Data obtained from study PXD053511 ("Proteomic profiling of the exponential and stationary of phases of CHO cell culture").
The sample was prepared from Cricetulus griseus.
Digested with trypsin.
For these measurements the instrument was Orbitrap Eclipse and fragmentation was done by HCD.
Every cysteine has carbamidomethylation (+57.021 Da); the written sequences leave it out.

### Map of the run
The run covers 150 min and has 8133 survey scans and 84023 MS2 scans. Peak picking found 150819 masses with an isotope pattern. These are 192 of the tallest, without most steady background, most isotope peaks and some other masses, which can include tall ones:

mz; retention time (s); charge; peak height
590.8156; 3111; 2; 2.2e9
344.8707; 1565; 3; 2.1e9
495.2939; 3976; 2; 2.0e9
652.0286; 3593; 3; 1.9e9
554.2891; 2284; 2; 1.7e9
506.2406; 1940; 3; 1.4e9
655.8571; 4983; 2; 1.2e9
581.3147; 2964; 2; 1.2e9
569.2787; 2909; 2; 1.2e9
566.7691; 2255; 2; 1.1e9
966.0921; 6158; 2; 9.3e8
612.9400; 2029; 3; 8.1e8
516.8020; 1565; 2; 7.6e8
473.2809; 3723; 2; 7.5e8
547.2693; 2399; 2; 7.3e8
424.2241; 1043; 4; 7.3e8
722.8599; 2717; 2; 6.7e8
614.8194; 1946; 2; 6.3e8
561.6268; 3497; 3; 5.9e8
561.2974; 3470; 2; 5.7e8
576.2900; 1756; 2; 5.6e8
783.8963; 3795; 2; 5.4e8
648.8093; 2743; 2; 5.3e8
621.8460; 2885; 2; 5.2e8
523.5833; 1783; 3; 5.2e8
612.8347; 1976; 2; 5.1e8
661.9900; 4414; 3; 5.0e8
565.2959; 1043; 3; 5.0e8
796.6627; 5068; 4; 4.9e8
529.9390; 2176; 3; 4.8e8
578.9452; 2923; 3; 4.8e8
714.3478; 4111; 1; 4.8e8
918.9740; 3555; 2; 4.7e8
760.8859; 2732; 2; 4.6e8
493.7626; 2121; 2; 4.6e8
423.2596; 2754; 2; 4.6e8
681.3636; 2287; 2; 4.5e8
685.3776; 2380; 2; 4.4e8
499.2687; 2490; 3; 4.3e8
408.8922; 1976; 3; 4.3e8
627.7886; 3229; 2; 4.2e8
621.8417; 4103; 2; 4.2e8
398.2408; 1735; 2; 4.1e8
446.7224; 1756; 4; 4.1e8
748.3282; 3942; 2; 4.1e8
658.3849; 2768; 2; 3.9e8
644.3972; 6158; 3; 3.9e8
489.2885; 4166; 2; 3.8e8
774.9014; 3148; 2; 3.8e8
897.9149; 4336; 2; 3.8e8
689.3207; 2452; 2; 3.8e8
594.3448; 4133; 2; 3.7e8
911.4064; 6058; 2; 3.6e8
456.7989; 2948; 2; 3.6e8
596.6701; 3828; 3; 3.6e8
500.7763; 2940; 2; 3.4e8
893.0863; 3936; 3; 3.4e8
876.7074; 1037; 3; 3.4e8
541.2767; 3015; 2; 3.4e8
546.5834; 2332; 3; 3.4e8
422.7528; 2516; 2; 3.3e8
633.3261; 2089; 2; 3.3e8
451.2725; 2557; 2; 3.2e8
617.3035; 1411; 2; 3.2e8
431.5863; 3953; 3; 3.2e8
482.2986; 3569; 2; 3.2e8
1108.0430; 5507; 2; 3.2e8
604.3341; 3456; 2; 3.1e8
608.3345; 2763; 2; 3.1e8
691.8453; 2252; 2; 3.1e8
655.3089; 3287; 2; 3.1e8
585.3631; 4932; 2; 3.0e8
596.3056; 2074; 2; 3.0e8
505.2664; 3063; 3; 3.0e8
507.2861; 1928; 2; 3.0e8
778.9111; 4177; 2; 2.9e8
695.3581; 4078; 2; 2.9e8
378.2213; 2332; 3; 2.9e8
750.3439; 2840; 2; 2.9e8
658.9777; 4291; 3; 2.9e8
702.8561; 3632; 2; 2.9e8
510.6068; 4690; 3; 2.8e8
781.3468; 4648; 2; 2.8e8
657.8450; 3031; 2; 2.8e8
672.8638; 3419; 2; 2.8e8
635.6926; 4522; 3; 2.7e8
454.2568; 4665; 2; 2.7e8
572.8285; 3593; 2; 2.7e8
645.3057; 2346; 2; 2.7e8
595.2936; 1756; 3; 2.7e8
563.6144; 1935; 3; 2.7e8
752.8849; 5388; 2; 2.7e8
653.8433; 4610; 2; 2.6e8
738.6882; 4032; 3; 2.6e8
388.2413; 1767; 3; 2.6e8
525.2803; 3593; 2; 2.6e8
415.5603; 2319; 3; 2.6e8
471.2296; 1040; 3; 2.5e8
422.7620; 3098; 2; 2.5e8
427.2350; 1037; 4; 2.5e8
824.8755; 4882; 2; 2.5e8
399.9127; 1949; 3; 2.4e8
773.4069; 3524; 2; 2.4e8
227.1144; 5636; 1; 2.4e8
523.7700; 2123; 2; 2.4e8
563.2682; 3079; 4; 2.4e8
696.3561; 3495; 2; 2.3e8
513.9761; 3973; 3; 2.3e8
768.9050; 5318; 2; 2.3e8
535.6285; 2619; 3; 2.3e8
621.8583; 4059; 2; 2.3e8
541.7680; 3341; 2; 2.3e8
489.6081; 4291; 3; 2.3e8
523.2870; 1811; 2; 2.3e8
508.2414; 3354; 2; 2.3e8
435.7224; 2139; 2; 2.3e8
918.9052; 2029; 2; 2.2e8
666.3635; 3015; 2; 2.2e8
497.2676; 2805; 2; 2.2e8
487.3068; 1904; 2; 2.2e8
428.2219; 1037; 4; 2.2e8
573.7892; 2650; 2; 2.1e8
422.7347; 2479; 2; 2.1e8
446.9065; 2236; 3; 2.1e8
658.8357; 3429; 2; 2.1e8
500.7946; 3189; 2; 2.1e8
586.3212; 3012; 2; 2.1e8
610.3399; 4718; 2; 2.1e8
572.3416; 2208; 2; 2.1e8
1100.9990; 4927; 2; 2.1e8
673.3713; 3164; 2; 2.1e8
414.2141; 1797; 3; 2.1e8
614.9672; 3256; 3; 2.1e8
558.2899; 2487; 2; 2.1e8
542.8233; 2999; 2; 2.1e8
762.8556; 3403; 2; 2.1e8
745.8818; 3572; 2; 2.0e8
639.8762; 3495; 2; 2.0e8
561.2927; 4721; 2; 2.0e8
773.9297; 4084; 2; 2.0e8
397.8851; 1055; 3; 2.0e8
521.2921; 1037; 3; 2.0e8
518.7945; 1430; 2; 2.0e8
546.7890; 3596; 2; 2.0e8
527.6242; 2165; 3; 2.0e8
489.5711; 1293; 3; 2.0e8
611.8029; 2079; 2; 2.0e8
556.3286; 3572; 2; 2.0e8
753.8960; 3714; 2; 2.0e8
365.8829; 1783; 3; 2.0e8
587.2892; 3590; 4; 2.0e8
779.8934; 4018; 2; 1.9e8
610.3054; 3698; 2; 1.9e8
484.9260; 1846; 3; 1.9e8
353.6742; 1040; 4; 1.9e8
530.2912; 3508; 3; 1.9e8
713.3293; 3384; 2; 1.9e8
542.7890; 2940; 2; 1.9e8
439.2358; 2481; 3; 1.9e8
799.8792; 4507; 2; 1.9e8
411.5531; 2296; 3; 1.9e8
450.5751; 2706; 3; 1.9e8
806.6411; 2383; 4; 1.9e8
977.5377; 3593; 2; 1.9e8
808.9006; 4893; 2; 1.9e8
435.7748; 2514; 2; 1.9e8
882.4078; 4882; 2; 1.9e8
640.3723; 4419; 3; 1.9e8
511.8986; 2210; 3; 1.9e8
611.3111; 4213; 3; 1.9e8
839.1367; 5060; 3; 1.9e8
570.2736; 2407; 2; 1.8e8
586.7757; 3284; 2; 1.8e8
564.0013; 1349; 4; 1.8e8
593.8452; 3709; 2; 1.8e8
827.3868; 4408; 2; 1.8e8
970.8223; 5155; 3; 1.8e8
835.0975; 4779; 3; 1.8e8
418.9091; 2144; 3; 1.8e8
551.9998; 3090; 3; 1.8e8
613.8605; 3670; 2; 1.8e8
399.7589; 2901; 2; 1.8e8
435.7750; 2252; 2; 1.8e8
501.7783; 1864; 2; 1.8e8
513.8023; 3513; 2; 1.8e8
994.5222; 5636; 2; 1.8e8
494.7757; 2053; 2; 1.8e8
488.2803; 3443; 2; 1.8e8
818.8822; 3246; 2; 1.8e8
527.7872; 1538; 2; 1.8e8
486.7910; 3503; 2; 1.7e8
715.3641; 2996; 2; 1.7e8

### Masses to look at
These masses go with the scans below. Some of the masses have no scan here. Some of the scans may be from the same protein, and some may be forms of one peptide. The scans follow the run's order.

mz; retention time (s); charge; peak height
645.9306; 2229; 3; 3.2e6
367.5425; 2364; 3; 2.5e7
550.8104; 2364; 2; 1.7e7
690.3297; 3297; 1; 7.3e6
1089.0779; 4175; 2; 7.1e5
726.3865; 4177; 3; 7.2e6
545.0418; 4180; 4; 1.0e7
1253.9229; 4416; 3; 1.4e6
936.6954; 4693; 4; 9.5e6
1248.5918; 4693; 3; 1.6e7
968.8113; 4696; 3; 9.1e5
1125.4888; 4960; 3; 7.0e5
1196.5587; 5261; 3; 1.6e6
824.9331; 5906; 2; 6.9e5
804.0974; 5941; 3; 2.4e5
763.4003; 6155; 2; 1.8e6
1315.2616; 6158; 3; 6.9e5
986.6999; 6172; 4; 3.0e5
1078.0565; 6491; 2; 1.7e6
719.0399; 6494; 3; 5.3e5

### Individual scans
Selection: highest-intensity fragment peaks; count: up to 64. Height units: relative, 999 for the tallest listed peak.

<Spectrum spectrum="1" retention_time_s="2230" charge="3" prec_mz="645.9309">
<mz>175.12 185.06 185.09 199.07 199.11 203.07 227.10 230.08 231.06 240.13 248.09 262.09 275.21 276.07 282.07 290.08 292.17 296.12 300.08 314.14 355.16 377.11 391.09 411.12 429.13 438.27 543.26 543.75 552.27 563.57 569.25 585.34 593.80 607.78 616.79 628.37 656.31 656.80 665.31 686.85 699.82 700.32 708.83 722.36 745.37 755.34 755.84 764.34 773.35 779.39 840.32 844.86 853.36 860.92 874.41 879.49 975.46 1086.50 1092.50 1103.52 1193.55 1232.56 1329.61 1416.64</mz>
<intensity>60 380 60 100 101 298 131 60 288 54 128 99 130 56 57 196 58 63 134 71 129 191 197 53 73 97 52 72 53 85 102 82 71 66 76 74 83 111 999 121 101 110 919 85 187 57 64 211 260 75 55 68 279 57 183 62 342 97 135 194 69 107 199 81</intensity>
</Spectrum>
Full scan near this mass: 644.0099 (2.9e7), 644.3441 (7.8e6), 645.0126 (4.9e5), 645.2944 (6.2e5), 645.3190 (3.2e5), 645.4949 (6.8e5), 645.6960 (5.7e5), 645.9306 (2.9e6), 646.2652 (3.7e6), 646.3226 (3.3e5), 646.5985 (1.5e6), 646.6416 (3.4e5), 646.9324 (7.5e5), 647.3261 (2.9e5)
Suggested sequence: DDCESPEQTECFYKK (0.99)
Peak assignments:
- 275.21: y2
- 438.27: y3
- 585.34: y4
- 745.37: y5
- 874.41: y6
- 975.46: y7
- 1103.52: y8
- 552.27: y8++
- 1232.56: y9
- 616.79: y9++
- 1329.61: y10
- 665.31: y10++
- 1416.64: y11
- 708.83: y11++
- 773.35: y12++
- 853.36: y13++
- 569.25: y13+++
- 231.06: b2
- 391.09: b3
- 1086.50: y8-NH3
- 543.26: y8-H2O++
- 543.75: y8-NH3++
- 607.78: y9-H2O++
- 656.31: y10-H2O++
- 656.80: y10-NH3++
- 699.82: y11-H2O++
- 700.32: y11-NH3++
- 764.34: y12-H2O++
- 844.86: y13-NH3++
- 203.07: a2
- 185.09: int. SP
- 199.11: int. PE-CO
- 227.10: int. PE
- 262.09: int. CE-CO
- 276.07: int. DC
- 290.08: int. CE
- 292.17: int. YK
- 296.12: int. ESP-H2O
- 314.14: int. ESP
- 355.16: int. PEQ
- 377.11: int. CES

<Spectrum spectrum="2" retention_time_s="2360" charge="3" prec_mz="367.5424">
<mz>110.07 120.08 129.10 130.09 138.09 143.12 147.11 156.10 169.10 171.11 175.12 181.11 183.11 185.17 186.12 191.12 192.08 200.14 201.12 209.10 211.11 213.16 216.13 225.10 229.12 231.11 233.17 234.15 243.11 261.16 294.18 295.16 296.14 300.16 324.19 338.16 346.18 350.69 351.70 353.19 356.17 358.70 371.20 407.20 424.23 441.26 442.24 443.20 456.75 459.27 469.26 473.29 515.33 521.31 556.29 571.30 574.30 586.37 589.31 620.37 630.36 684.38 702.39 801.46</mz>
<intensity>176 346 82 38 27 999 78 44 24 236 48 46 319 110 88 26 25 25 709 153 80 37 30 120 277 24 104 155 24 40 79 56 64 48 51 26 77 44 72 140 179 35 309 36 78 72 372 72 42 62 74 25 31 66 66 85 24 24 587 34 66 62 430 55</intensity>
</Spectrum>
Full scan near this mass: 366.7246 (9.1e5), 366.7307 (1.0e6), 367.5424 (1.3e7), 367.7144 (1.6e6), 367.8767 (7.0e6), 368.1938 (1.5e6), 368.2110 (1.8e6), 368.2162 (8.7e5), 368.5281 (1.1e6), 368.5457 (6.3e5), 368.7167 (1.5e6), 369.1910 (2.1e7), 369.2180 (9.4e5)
Suggested sequence: AVEVLFAHSK (0.99)
Peak assignments:
- 147.11: y1
- 234.15: y2
- 371.20: y3
- 442.24: y4
- 589.31: y5
- 295.16: y5++
- 702.39: y6
- 351.70: y6++
- 801.46: y7
- 171.11: b2
- 300.16: b3
- 129.10: y1-H2O
- 130.09: y1-NH3
- 216.13: y2-H2O
- 353.19: y3-H2O
- 424.23: y4-H2O
- 571.30: y5-H2O
- 684.38: y6-H2O
- 456.75: y8-H2O++
- 143.12: a2
- 181.11: int. AH-CO
- 185.17: int. VL-CO
- 201.12: int. VE-CO
- 209.10: int. AH
- 211.11: int. VE-H2O
- 213.16: int. VL
- 225.10: int. HS
- 229.12: int. VE
- 233.17: int. LF-CO
- 261.16: int. LF
- 296.14: int. AHS
- 356.17: int. FAH
- 443.20: int. FAHS
- 469.26: int. LFAH
- 110.07: Imm-H
- 120.08: Imm-F

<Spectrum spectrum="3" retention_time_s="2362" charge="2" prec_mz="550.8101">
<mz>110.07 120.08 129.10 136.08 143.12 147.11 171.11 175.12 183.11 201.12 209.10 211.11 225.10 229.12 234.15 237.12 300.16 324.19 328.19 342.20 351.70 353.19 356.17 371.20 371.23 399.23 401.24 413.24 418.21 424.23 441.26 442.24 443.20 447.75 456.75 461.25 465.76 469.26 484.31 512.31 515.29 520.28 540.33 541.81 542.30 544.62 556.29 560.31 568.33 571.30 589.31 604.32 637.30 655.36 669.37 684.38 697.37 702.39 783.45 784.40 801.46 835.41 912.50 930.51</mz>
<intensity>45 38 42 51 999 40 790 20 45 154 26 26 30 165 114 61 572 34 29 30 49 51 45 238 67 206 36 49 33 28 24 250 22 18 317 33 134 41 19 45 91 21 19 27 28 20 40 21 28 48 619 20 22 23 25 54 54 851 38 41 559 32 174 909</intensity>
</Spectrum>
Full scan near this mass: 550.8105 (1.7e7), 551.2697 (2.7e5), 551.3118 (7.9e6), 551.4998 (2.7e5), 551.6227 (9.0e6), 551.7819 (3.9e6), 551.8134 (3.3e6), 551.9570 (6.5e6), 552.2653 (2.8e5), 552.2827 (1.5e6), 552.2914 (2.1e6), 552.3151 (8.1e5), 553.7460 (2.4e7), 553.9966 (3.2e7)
Same neutral mass as scan 2, at another charge and at about the same time. The peaks in common include that scan's y1, y2, y3, y4, y5, y6, y6++ and y7.
Suggested sequence: AVEVLFAHSK (0.99)
Peak assignments:
- 147.11: y1
- 234.15: y2
- 371.20: y3
- 442.24: y4
- 589.31: y5
- 702.39: y6
- 351.70: y6++
- 801.46: y7
- 401.24: y7++
- 930.51: y8
- 465.76: y8++
- 515.29: y9++
- 171.11: b2
- 300.16: b3
- 399.23: b4
- 512.31: b5
- 129.10: y1-H2O
- 353.19: y3-H2O
- 424.23: y4-H2O
- 571.30: y5-H2O
- 684.38: y6-H2O
- 783.45: y7-H2O
- 912.50: y8-H2O
- 456.75: y8-H2O++
- 143.12: a2
- 371.23: a4
- 484.31: a5
- 541.81: prec-H2O++
- 201.12: int. VE-CO
- 209.10: int. AH
- 211.11: int. VE-H2O
- 225.10: int. HS
- 229.12: int. VE
- 324.19: int. EVL-H2O
- 328.19: int. VEV
- 342.20: int. EVL
- 356.17: int. FAH
- 443.20: int. FAHS
- 469.26: int. LFAH
- 110.07: Imm-H
- 120.08: Imm-F
- 542.30: prec-H2O++ isotope

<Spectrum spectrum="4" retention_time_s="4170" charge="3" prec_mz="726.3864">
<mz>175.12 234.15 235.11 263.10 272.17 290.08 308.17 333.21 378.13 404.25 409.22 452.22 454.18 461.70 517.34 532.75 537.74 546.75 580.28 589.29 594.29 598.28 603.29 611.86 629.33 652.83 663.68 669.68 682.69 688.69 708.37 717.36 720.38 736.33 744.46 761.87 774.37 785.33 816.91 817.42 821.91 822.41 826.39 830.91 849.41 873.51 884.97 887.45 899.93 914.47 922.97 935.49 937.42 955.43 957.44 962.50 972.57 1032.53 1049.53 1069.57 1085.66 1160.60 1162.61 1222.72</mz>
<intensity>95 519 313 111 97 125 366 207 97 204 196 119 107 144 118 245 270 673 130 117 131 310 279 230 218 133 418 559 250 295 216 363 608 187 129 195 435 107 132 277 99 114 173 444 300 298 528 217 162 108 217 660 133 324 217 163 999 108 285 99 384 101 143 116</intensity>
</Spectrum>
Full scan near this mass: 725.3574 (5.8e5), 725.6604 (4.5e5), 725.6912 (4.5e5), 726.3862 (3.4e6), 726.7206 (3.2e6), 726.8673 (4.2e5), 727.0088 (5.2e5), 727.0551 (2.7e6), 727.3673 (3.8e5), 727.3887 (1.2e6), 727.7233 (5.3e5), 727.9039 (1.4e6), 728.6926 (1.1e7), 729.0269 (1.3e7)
Suggested sequence: IGHTGMETQHIVENILAVSK (0.99)
Peak assignments:
- 234.15: y2
- 333.21: y3
- 404.25: y4
- 517.34: y5
- 744.46: y7
- 873.51: y8
- 972.57: y9
- 1085.66: y10
- 1222.72: y11
- 611.86: y11++
- 884.97: y16++
- 935.49: y17++
- 669.68: y18+++
- 1032.53: y19++
- 688.69: y19+++
- 308.17: b3
- 409.22: b4
- 955.43: b9
- 546.75: b10++
- 603.29: b11++
- 652.83: b12++
- 774.37: b14++
- 830.91: b15++
- 887.45: b16++
- 922.97: b17++
- 937.42: b9-H2O
- 537.74: b10-H2O++
- 594.29: b11-H2O++
- 821.91: b15-H2O++
- 914.47: b17-NH3++
- 720.38: prec-H2O+++
- 822.41: b15-H2O++ isotope
Probable co-eluting peptide: ECLSLLNDMTQK/2 at m/z 726.35, with b2 290.08, y6 736.33, y7 849.41, y8 962.50, y9 1049.53, y10 1162.61

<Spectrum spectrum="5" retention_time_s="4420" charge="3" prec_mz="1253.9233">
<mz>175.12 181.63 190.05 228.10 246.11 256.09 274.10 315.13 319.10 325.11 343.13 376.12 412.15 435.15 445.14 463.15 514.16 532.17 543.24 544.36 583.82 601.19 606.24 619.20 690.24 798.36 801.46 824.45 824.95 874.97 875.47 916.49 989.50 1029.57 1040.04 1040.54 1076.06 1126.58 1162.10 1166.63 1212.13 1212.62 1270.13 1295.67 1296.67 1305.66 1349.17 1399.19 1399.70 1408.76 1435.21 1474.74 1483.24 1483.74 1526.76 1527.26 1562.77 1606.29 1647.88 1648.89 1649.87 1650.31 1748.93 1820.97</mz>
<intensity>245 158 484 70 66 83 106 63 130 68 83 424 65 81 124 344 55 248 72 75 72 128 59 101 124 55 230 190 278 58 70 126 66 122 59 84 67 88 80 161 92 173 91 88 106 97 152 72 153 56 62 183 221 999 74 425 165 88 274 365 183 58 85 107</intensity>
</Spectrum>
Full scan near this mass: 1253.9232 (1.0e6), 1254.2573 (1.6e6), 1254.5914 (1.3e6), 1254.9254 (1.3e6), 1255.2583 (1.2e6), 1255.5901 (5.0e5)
Suggested sequence: [+42.0106]-M[+15.9949]EGSSSASPATSADTATAMQATPAALEHLDQEQIKR (0.99)
Peak assignments:
- 175.12: y1
- 544.36: y4
- 801.46: y6
- 916.49: y7
- 1029.57: y8
- 1166.63: y9
- 583.82: y9++
- 1295.67: y10
- 1408.76: y11
- 1647.88: y14
- 824.45: y14++
- 1748.93: y15
- 874.97: y15++
- 1040.04: y18++
- 1212.13: y22++
- 1399.19: y26++
- 1483.24: y28++
- 1526.76: y29++
- 190.05: b1
- 319.10: b2
- 376.12: b3
- 463.15: b4
- 1474.74: y28-NH3++
- 445.14: b4-H2O
- 532.17: b5-H2O
- 619.20: b6-H2O
- 690.24: b7-H2O
- 435.15: a4
- 228.10: int. SSA-H2O
- 246.11: int. SSA
- 256.09: int. EGS-H2O
- 274.10: int. EGS
- 543.24: int. PATSAD
- 824.95: y14++ isotope
- 875.47: y15++ isotope
- 1040.54: y18++ isotope
- 1212.62: y22++ isotope
- 1296.67: y10 isotope
- 1399.70: y26++ isotope
- 1648.89: y14 isotope

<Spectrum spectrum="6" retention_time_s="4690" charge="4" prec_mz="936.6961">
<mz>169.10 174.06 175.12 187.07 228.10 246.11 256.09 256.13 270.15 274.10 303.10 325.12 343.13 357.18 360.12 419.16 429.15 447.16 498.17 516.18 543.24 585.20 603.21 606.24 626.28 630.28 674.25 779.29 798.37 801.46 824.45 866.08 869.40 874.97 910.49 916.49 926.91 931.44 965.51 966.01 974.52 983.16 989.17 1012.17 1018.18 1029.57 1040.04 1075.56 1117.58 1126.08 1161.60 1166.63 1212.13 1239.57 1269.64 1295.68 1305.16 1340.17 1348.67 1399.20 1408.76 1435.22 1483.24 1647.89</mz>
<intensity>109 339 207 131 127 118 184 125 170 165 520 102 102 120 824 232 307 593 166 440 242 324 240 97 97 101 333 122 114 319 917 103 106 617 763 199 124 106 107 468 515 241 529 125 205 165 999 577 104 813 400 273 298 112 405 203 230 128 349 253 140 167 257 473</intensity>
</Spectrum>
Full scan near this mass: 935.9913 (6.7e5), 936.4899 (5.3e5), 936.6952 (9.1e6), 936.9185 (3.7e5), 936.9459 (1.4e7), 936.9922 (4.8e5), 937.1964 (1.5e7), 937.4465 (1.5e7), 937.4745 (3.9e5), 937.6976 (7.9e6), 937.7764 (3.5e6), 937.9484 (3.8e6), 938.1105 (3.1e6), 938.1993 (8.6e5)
Compared with scan 5, this peptide measures about 15.99 Da lighter. Shared peaks include scan 5's y11, y14, y14++, y15++, y18++, y22++, y26++ and y28++. Shifted by that mass: scan 5's b1 to 174.06, b2 to 303.10, b3 to 360.12, b4 to 447.16.
Suggested sequence: [+42.0106]-MEGSSSASPATSADTATAMQATPAALEHLDQEQIKR (0.99)
Peak assignments:
- 175.12: y1
- 801.46: y6
- 916.49: y7
- 1029.57: y8
- 1166.63: y9
- 1295.68: y10
- 1408.76: y11
- 1647.89: y14
- 824.45: y14++
- 874.97: y15++
- 910.49: y16++
- 974.52: y17++
- 1040.04: y18++
- 1075.56: y19++
- 1126.08: y20++
- 1161.60: y21++
- 1212.13: y22++
- 1269.64: y23++
- 1305.16: y24++
- 1348.67: y25++
- 1399.20: y26++
- 1483.24: y28++
- 989.17: y28+++
- 1018.18: y29+++
- 174.06: b1
- 303.10: b2
- 360.12: b3
- 447.16: b4
- 779.29: b8
- 965.51: y17-H2O++
- 966.01: y17-NH3++
- 1117.58: y20-NH3++
- 1340.17: y25-NH3++
- 429.15: b4-H2O
- 516.18: b5-H2O
- 603.21: b6-H2O
- 674.25: b7-H2O
- 419.16: a4
- 169.10: int. PA
- 187.07: int. EG
- 228.10: int. SSA-H2O
- 246.11: int. SSA
- 256.09: int. EGS-H2O
- 256.13: int. ASP
- 270.15: int. PAT
- 274.10: int. EGS
- 357.18: int. LDQ
- 543.24: int. PATSAD

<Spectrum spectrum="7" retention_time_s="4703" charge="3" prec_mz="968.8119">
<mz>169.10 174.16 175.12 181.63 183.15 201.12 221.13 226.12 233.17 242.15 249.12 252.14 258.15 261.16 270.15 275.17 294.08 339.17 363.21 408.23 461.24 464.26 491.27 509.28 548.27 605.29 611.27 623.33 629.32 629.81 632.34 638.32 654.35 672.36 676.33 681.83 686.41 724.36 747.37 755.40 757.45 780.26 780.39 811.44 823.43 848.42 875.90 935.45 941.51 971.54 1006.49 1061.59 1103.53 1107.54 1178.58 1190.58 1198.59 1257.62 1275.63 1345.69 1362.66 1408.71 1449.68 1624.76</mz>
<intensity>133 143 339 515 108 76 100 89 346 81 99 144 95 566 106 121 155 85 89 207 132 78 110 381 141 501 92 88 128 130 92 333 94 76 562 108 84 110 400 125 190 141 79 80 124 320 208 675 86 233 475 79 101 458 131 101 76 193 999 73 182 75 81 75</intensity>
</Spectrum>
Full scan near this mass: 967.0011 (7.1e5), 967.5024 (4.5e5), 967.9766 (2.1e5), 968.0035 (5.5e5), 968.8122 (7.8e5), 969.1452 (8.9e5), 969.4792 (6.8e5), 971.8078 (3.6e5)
Suggested sequence: FLFTPLSTTATTSSSSPATASTAAGSGEQK (0.99)
Peak assignments:
- 275.17: y2
- 461.24: y4
- 548.27: y5
- 605.29: y6
- 676.33: y7
- 747.37: y8
- 848.42: y9
- 935.45: y10
- 1006.49: y11
- 1107.54: y12
- 1178.58: y13
- 1275.63: y14
- 638.32: y14++
- 1362.66: y15
- 681.83: y15++
- 1449.68: y16
- 1198.59: y26++
- 261.16: b2
- 408.23: b3
- 509.28: b4
- 258.15: y2-NH3
- 1257.62: y14-H2O
- 629.32: y14-H2O++
- 491.27: b4-H2O
- 1061.59: b10-H2O
- 233.17: a2
- 169.10: int. PA
- 201.12: int. LS
- 221.13: int. FT-CO
- 249.12: int. FT
- 252.14: int. PAT-H2O
- 270.15: int. PAT
- 629.81: y14-H2O++ isotope

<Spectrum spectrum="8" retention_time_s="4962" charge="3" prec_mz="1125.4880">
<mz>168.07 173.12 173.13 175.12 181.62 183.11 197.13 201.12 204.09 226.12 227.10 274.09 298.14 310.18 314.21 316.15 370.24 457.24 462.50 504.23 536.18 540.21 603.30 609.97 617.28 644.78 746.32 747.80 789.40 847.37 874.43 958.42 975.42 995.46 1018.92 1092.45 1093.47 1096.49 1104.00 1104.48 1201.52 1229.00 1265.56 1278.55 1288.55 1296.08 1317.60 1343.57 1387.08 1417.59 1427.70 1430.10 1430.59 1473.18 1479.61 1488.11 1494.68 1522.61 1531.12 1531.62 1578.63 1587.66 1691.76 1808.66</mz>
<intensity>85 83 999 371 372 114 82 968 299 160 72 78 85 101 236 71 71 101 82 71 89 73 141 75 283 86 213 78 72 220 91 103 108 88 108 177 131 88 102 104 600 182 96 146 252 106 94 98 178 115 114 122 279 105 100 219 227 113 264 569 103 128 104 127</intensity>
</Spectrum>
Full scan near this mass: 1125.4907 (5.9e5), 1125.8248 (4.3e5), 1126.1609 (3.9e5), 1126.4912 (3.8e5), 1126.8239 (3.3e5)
Suggested sequence: SILSDSSEVCLFTKDDCESPEQTECFYK (0.99)
Peak assignments:
- 310.18: y2
- 457.24: y3
- 617.28: y4
- 746.32: y5
- 847.37: y6
- 975.42: y7
- 1201.52: y9
- 1288.55: y10
- 644.78: y10++
- 1417.59: y11
- 1018.92: y16++
- 1092.45: y17++
- 1229.00: y19++
- 1278.55: y20++
- 1430.10: y23++
- 1531.12: y25++
- 1587.66: y26++
- 201.12: b2
- 314.21: b3
- 603.30: b6
- 1522.61: y25-NH3++
- 183.11: b2-H2O
- 173.13: a2
- 227.10: int. PE
- 298.14: int. LSD-H2O
- 316.15: int. LSD
- 1430.59: y23++ isotope
- 1531.62: y25++ isotope

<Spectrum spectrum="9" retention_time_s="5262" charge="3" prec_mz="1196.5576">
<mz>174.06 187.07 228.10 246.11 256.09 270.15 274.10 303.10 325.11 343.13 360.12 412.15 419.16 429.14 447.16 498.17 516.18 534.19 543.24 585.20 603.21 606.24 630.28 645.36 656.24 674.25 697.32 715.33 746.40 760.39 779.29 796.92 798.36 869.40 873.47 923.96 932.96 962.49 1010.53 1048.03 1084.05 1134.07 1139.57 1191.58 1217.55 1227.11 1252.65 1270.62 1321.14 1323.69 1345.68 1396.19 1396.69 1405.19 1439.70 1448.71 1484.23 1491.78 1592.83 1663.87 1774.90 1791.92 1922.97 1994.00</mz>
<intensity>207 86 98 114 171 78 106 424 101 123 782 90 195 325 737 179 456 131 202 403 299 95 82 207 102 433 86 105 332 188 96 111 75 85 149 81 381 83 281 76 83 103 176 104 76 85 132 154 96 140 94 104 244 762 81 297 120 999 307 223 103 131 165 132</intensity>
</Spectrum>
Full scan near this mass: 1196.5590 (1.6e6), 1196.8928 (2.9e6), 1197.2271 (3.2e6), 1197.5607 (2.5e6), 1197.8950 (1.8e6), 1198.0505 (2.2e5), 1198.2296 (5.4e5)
Against scan 6, the neutral mass is about 156.10 Da lighter. Recurring here: that scan's b1, b2, b3, b4 and b8. Shifted by that mass: scan 6's y6 to 645.36 (y5 here), y7 to 760.39 (y6 here), y8 to 873.47 (y7 here), y9 to 1010.53 (y8 here), y10 to 1139.57 (y9 here).
Suggested sequence: [+42.0106]-MEGSSSASPATSADTATAMQATPAALEHLDQEQIK (0.99)
Peak assignments:
- 645.36: y5
- 760.39: y6
- 873.47: y7
- 1010.53: y8
- 1139.57: y9
- 1252.65: y10
- 1323.69: y11
- 1491.78: y13
- 746.40: y13++
- 1592.83: y14
- 796.92: y14++
- 1663.87: y15
- 1791.92: y16
- 1922.97: y17
- 1994.00: y18
- 1048.03: y19++
- 1134.07: y21++
- 1191.58: y22++
- 1227.11: y23++
- 1270.62: y24++
- 1321.14: y25++
- 1405.19: y27++
- 1448.71: y28++
- 1484.23: y29++
- 174.06: b1
- 303.10: b2
- 360.12: b3
- 447.16: b4
- 534.19: b5
- 779.29: b8
- 1774.90: y16-NH3
- 1396.19: y27-H2O++
- 1396.69: y27-NH3++
- 1439.70: y28-H2O++
- 429.14: b4-H2O
- 516.18: b5-H2O
- 603.21: b6-H2O
- 674.25: b7-H2O
- 419.16: a4
- 187.07: int. EG
- 228.10: int. SSA-H2O
- 246.11: int. SSA
- 256.09: int. EGS-H2O
- 270.15: int. PAT
- 274.10: int. EGS
- 543.24: int. PATSAD

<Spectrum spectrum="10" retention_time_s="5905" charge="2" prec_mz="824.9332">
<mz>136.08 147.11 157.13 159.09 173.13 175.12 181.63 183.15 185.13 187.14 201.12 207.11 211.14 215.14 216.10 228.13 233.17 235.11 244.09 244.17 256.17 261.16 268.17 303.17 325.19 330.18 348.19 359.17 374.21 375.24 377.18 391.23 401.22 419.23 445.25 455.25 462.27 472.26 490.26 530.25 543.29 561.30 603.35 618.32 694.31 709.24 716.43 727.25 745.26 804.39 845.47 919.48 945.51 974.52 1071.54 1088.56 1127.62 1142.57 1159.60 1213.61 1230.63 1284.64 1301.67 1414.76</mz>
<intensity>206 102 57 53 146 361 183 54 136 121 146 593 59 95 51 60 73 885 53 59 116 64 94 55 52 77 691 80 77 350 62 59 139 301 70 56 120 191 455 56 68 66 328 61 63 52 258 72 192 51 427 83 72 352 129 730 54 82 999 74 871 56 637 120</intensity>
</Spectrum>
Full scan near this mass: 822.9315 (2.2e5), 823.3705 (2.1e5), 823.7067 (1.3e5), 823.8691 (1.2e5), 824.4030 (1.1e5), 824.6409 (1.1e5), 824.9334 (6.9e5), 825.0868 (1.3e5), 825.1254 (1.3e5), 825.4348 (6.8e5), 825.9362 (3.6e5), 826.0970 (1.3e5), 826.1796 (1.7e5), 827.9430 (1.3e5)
Suggested sequence: SFLAAANEEILDSLR (0.99)
Peak assignments:
- 175.12: y1
- 375.24: y3
- 603.35: y5
- 716.43: y6
- 845.47: y7
- 974.52: y8
- 1088.56: y9
- 1230.63: y11
- 1301.67: y12
- 1414.76: y13
- 235.11: b2
- 348.19: b3
- 419.23: b4
- 490.26: b5
- 561.30: b6
- 804.39: b8
- 1159.60: b11
- 1071.54: y9-NH3
- 1213.61: y11-NH3
- 1284.64: y12-NH3
- 330.18: b3-H2O
- 401.22: b4-H2O
- 472.26: b5-H2O
- 543.29: b6-H2O
- 1142.57: b11-NH3
- 207.11: a2
- 391.23: a4
- 462.27: a5
- 157.13: int. LA-CO
- 173.13: int. SL-CO
- 185.13: int. LA
- 201.12: int. SL
- 216.10: int. NE-CO
- 233.17: int. FL-CO
- 244.09: int. NE
- 256.17: int. LAA
- 261.16: int. FL

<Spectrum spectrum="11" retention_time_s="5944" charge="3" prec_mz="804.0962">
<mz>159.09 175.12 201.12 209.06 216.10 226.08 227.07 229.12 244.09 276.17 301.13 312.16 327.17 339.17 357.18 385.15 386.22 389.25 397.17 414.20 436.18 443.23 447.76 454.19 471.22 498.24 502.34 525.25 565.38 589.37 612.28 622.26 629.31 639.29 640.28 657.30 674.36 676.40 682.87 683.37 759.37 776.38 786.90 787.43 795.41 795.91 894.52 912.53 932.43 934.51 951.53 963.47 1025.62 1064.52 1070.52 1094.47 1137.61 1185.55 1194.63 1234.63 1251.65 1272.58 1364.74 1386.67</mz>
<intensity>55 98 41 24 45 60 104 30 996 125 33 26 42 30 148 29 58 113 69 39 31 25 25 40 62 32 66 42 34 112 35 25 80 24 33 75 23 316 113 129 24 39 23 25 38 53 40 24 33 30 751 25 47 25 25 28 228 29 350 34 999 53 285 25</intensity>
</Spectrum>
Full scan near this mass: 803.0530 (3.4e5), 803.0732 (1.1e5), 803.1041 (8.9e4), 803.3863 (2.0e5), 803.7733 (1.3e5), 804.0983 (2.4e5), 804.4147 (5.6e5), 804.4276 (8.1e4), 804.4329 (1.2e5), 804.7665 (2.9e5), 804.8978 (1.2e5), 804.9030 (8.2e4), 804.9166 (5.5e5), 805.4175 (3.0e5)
Suggested sequence: VRVPLPYSILSDSSEVCLFTK (0.90)
Peak assignments:
- 1070.52: y9
- 1185.55: y10
- 1272.58: y11
- 565.38: b5
- 912.53: b8
- 1025.62: b9
- 894.52: b8-H2O
- 447.76: b8-H2O++
Probable co-eluting peptide: DQLGGWFQSSLLTR/2 at m/z 804.41, with y1 175.12, b2 244.09, y2 276.17, b3 357.18, y3 389.25, b4 414.20, b5 471.22, y4 502.34, y5 589.37, b6 657.30, y6 676.40, b8 932.43, y8 951.53, y9 1137.61, y10 1194.63, y11 1251.65, y12 1364.74

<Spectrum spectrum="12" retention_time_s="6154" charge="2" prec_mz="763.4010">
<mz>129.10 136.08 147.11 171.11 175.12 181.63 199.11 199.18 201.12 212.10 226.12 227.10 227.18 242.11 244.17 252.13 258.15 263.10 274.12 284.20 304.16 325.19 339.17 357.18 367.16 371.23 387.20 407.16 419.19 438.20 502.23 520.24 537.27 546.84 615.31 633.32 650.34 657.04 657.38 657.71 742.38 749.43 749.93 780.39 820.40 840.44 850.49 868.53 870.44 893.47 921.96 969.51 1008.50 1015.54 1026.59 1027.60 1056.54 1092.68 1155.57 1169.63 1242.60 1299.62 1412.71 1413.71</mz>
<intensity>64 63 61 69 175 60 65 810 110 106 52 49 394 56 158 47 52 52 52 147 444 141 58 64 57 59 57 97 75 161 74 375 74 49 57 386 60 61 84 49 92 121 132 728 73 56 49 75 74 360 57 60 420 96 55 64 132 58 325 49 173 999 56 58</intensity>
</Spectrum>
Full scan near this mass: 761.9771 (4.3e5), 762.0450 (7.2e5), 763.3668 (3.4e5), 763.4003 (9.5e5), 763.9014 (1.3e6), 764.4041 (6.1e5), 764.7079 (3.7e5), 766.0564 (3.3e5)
Suggested sequence: LLGSFDIFITDER (0.99)
Peak assignments:
- 175.12: y1
- 304.16: y2
- 419.19: y3
- 520.24: y4
- 780.39: y6
- 1008.50: y8
- 1155.57: y9
- 1242.60: y10
- 1299.62: y11
- 1412.71: y12
- 227.18: b2
- 284.20: b3
- 371.23: b4
- 633.32: b6
- 893.47: b8
- 502.23: y4-H2O
- 615.31: b6-H2O
- 199.18: a2
- 171.11: int. LG
- 258.15: int. LGS
- 263.10: int. FD
- 407.16: int. GSFD
- 1413.71: y12 isotope

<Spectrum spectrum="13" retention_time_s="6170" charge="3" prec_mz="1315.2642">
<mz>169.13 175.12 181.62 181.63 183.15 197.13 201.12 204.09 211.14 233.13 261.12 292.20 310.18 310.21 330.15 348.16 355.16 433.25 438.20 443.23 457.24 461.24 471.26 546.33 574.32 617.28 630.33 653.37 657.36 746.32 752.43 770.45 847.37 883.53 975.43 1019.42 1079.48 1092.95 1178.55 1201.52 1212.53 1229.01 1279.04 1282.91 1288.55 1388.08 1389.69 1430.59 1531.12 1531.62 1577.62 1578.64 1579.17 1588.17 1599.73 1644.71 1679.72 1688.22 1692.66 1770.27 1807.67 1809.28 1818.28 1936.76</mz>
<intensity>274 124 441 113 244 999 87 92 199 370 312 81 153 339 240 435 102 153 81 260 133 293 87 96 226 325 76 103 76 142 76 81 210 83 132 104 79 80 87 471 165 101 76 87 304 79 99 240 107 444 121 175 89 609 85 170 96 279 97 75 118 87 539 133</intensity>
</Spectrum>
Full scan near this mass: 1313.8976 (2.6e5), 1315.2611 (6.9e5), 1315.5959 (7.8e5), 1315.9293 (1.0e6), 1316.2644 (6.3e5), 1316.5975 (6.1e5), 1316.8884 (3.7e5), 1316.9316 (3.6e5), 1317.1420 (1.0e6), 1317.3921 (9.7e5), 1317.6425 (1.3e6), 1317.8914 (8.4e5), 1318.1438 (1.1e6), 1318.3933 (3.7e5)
Compared with scan 8, this peptide measures about 569.33 Da heavier. Recurring here: that scan's y4, y5, y6, y7, y9, y10, y19++ and y25++. Shifted by that mass: scan 8's b2 to 770.45 (b7 here), b3 to 883.53 (b8 here).
Suggested sequence: VPLPYSILSDSSEVCLFTKDDCESPEQTECFYK (0.99)
Peak assignments:
- 310.18: y2
- 457.24: y3
- 617.28: y4
- 746.32: y5
- 847.37: y6
- 975.43: y7
- 1201.52: y9
- 1288.55: y10
- 1577.62: y12
- 1692.66: y13
- 1807.67: y14
- 1229.01: y19++
- 1531.12: y25++
- 197.13: b2
- 310.21: b3
- 657.36: b6
- 770.45: b7
- 883.53: b8
- 1599.73: b28++
- 292.20: b3-H2O
- 752.43: b7-H2O
- 1809.28: b31-NH3++
- 169.13: a2
- 330.15: int. PYS-H2O
- 348.16: int. PYS
- 355.16: int. PEQ
- 461.24: int. LPYS
- 471.26: int. PLPY
- 574.32: int. PYSIL

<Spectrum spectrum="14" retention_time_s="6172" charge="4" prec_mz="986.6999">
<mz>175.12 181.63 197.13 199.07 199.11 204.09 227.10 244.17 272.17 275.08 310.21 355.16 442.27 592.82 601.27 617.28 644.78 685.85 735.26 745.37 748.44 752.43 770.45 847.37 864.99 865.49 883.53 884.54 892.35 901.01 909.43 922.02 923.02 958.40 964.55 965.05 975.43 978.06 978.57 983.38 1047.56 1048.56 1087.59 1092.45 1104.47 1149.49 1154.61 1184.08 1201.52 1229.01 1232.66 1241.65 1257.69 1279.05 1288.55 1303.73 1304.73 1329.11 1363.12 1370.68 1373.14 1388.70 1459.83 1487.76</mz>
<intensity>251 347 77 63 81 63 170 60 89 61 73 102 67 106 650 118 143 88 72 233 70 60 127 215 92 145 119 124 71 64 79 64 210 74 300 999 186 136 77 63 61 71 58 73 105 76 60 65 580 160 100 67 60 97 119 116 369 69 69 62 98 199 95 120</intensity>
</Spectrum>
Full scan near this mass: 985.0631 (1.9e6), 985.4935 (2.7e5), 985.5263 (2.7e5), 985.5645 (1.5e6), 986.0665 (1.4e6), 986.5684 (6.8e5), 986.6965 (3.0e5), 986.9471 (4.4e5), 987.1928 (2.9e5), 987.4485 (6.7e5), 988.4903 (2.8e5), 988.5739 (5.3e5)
Same neutral mass as scan 13, at another charge and at about the same time. The peaks in common include that scan's b7, b8, y4, y6, y7, y9, y10 and y19++.
Suggested sequence: VPLPYSILSDSSEVCLFTKDDCESPEQTECFYK (0.90)
Peak assignments:
- 617.28: y4
- 847.37: y6
- 975.43: y7
- 1104.47: y8
- 1201.52: y9
- 601.27: y9++
- 1288.55: y10
- 644.78: y10++
- 1092.45: y17++
- 1229.01: y19++
- 197.13: b2
- 310.21: b3
- 770.45: b7
- 883.53: b8
- 1388.70: b13
- 1487.76: b14
- 1184.08: b21++
- 958.40: y7-NH3
- 752.43: b7-H2O
- 1154.61: b11-H2O
- 1241.65: b12-H2O
- 1370.68: b13-H2O
- 1363.12: b24-H2O++
- 355.16: int. PEQ
- 884.54: b8 isotope

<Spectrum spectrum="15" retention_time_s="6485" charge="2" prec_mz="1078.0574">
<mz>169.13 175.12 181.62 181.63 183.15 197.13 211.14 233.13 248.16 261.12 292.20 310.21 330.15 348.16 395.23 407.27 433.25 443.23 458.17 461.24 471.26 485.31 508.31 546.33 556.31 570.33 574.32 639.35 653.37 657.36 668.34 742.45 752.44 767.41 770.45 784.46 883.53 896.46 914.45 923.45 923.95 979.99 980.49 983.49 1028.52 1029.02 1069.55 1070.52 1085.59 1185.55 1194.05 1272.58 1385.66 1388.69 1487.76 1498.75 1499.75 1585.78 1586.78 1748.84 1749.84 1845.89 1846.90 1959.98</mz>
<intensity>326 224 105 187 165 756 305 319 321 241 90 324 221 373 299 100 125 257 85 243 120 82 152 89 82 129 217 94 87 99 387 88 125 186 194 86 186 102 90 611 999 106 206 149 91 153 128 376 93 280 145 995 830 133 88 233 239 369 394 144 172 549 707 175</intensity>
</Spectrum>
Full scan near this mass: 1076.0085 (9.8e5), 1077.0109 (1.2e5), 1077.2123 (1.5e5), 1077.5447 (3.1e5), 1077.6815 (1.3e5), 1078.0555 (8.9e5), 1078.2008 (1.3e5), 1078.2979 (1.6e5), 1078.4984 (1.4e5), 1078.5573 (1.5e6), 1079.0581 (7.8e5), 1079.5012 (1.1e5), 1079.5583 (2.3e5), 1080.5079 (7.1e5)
Relative to scan 11, this peptide measures about 255.17 Da lighter. Shared peaks include that scan's y9, y10 and y11. Shifted by that mass: that scan's b5 to 310.21 (b3 here), b8 to 657.36 (b6 here), b9 to 770.45 (b7 here).
Suggested sequence: VPLPYSILSDSSEVCLFTK (0.99)
Peak assignments:
- 248.16: y2
- 395.23: y3
- 508.31: y4
- 668.34: y5
- 767.41: y6
- 896.46: y7
- 983.49: y8
- 1070.52: y9
- 1185.55: y10
- 1272.58: y11
- 1385.66: y12
- 1498.75: y13
- 1585.78: y14
- 1748.84: y15
- 1845.89: y16
- 923.45: y16++
- 979.99: y17++
- 1028.52: y18++
- 197.13: b2
- 310.21: b3
- 407.27: b4
- 570.33: b5
- 657.36: b6
- 770.45: b7
- 883.53: b8
- 1085.59: b10
- 1388.69: b13
- 1487.76: b14
- 914.45: y16-H2O++
- 292.20: b3-H2O
- 639.35: b6-H2O
- 752.44: b7-H2O
- 169.13: a2
- 742.45: a7
- 1069.55: prec-NH3++
- 183.15: int. PL-CO
- 211.14: int. PL
- 233.13: int. PY-CO
- 261.12: int. PY
- 330.15: int. PYS-H2O
- 348.16: int. PYS
- 461.24: int. LPYS
- 471.26: int. PLPY
- 574.32: int. PYSIL
- 923.95: y16++ isotope
- 980.49: y17++ isotope
- 1029.02: y18++ isotope
- 1499.75: y13 isotope
- 1586.78: y14 isotope
- 1749.84: y15 isotope
- 1846.90: y16 isotope

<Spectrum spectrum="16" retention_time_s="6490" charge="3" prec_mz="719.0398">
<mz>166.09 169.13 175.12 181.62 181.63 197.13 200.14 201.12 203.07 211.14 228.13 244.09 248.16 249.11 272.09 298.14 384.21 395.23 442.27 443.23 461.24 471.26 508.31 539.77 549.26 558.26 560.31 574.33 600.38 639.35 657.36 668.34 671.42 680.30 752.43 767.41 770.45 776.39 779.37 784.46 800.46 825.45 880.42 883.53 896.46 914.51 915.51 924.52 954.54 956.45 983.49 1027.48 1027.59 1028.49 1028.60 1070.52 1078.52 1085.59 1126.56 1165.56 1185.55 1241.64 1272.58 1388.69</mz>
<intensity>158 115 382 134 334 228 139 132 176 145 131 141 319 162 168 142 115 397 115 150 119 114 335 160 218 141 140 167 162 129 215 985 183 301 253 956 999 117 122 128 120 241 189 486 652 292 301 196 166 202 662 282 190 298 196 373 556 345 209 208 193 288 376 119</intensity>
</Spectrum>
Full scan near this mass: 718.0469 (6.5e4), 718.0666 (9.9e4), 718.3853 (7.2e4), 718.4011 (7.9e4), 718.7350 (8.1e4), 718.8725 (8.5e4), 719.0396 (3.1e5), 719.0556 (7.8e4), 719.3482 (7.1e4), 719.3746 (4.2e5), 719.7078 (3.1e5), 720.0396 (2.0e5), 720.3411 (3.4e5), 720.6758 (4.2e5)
Same neutral mass as scan 15, in a different charge state and at about the same time. Recurring here: scan 15's y4, y5, y6, y7, y8, y9, y10 and y11.
Suggested sequence: VPLPYSILSDSSEVCLFTK (0.99)
Peak assignments:
- 248.16: y2
- 395.23: y3
- 508.31: y4
- 668.34: y5
- 767.41: y6
- 384.21: y6++
- 896.46: y7
- 983.49: y8
- 1070.52: y9
- 1185.55: y10
- 1272.58: y11
- 197.13: b2
- 657.36: b6
- 770.45: b7
- 883.53: b8
- 1085.59: b10
- 1388.69: b13
- 639.35: b6-H2O
- 752.43: b7-H2O
- 1241.64: b12-H2O
- 169.13: a2
- 201.12: int. SI
- 203.07: int. SD
- 211.14: int. PL
- 461.24: int. LPYS
- 471.26: int. PLPY
- 574.33: int. PYSIL
Probable co-eluting peptide: HILGFDTGDAVLNEAAQILR/3 at m/z 718.39, with y1 175.12, y5 600.38, y6 671.42, y7 800.46, y8 914.51, b9 956.45, b10 1027.48, y9 1027.59, b11 1126.56

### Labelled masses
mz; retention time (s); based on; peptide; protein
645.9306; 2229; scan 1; DDCESPEQTECFYKK; Rsl1d1
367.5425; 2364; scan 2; AVEVLFAHSK; Rsl1d1
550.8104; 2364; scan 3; AVEVLFAHSK; Rsl1d1
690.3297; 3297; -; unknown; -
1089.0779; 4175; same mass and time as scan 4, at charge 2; IGHTGMETQHIVENILAVSK; Rsl1d1
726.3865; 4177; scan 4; IGHTGMETQHIVENILAVSK; Rsl1d1
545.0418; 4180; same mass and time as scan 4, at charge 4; IGHTGMETQHIVENILAVSK; Rsl1d1
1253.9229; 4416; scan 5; [+42.0106]-M[+15.9949]EGSSSASPATSADTATAMQATPAALEHLDQEQIKR; Rsl1d1
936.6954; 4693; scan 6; [+42.0106]-MEGSSSASPATSADTATAMQATPAALEHLDQEQIKR; Rsl1d1
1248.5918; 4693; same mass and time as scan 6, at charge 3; [+42.0106]-MEGSSSASPATSADTATAMQATPAALEHLDQEQIKR; Rsl1d1
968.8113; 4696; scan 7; FLFTPLSTTATTSSSSPATASTAAGSGEQK; Bromodomain PHD finger transcription factor (A0A8C2MH82)
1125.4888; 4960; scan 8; SILSDSSEVCLFTKDDCESPEQTECFYK; Rsl1d1
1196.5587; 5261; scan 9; [+42.0106]-MEGSSSASPATSADTATAMQATPAALEHLDQEQIK; Rsl1d1
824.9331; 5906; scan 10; SFLAAANEEILDSLR; Bromodomain PHD finger transcription factor (A0A8C2MH82)
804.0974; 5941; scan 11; VRVPLPYSILSDSSEVCLFTK; Rsl1d1
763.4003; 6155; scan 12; LLGSFDIFITDER; Rsl1d1
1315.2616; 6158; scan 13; VPLPYSILSDSSEVCLFTKDDCESPEQTECFYK; Rsl1d1
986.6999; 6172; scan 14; VPLPYSILSDSSEVCLFTKDDCESPEQTECFYK; Rsl1d1
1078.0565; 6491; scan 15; VPLPYSILSDSSEVCLFTK; Rsl1d1
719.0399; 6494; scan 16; VPLPYSILSDSSEVCLFTK; Rsl1d1

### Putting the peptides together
- Scans 1, 2, 3, 4, 5, 6, 8, 9, 11, 12, 13, 14, 15 and 16: 10 peptides of Ribosomal L1 domain-containing protein 1 (Rsl1d1, G3GWL7). These scans cover residues 1-46, 77-112, 144-156 and 212-231 of its 442 residues.
- Scans 7 and 10: 2 peptides of Bromodomain PHD finger transcription factor (A0A8C2MH82). These scans cover residues 564-578 and 2333-2362 of its 3026 residues.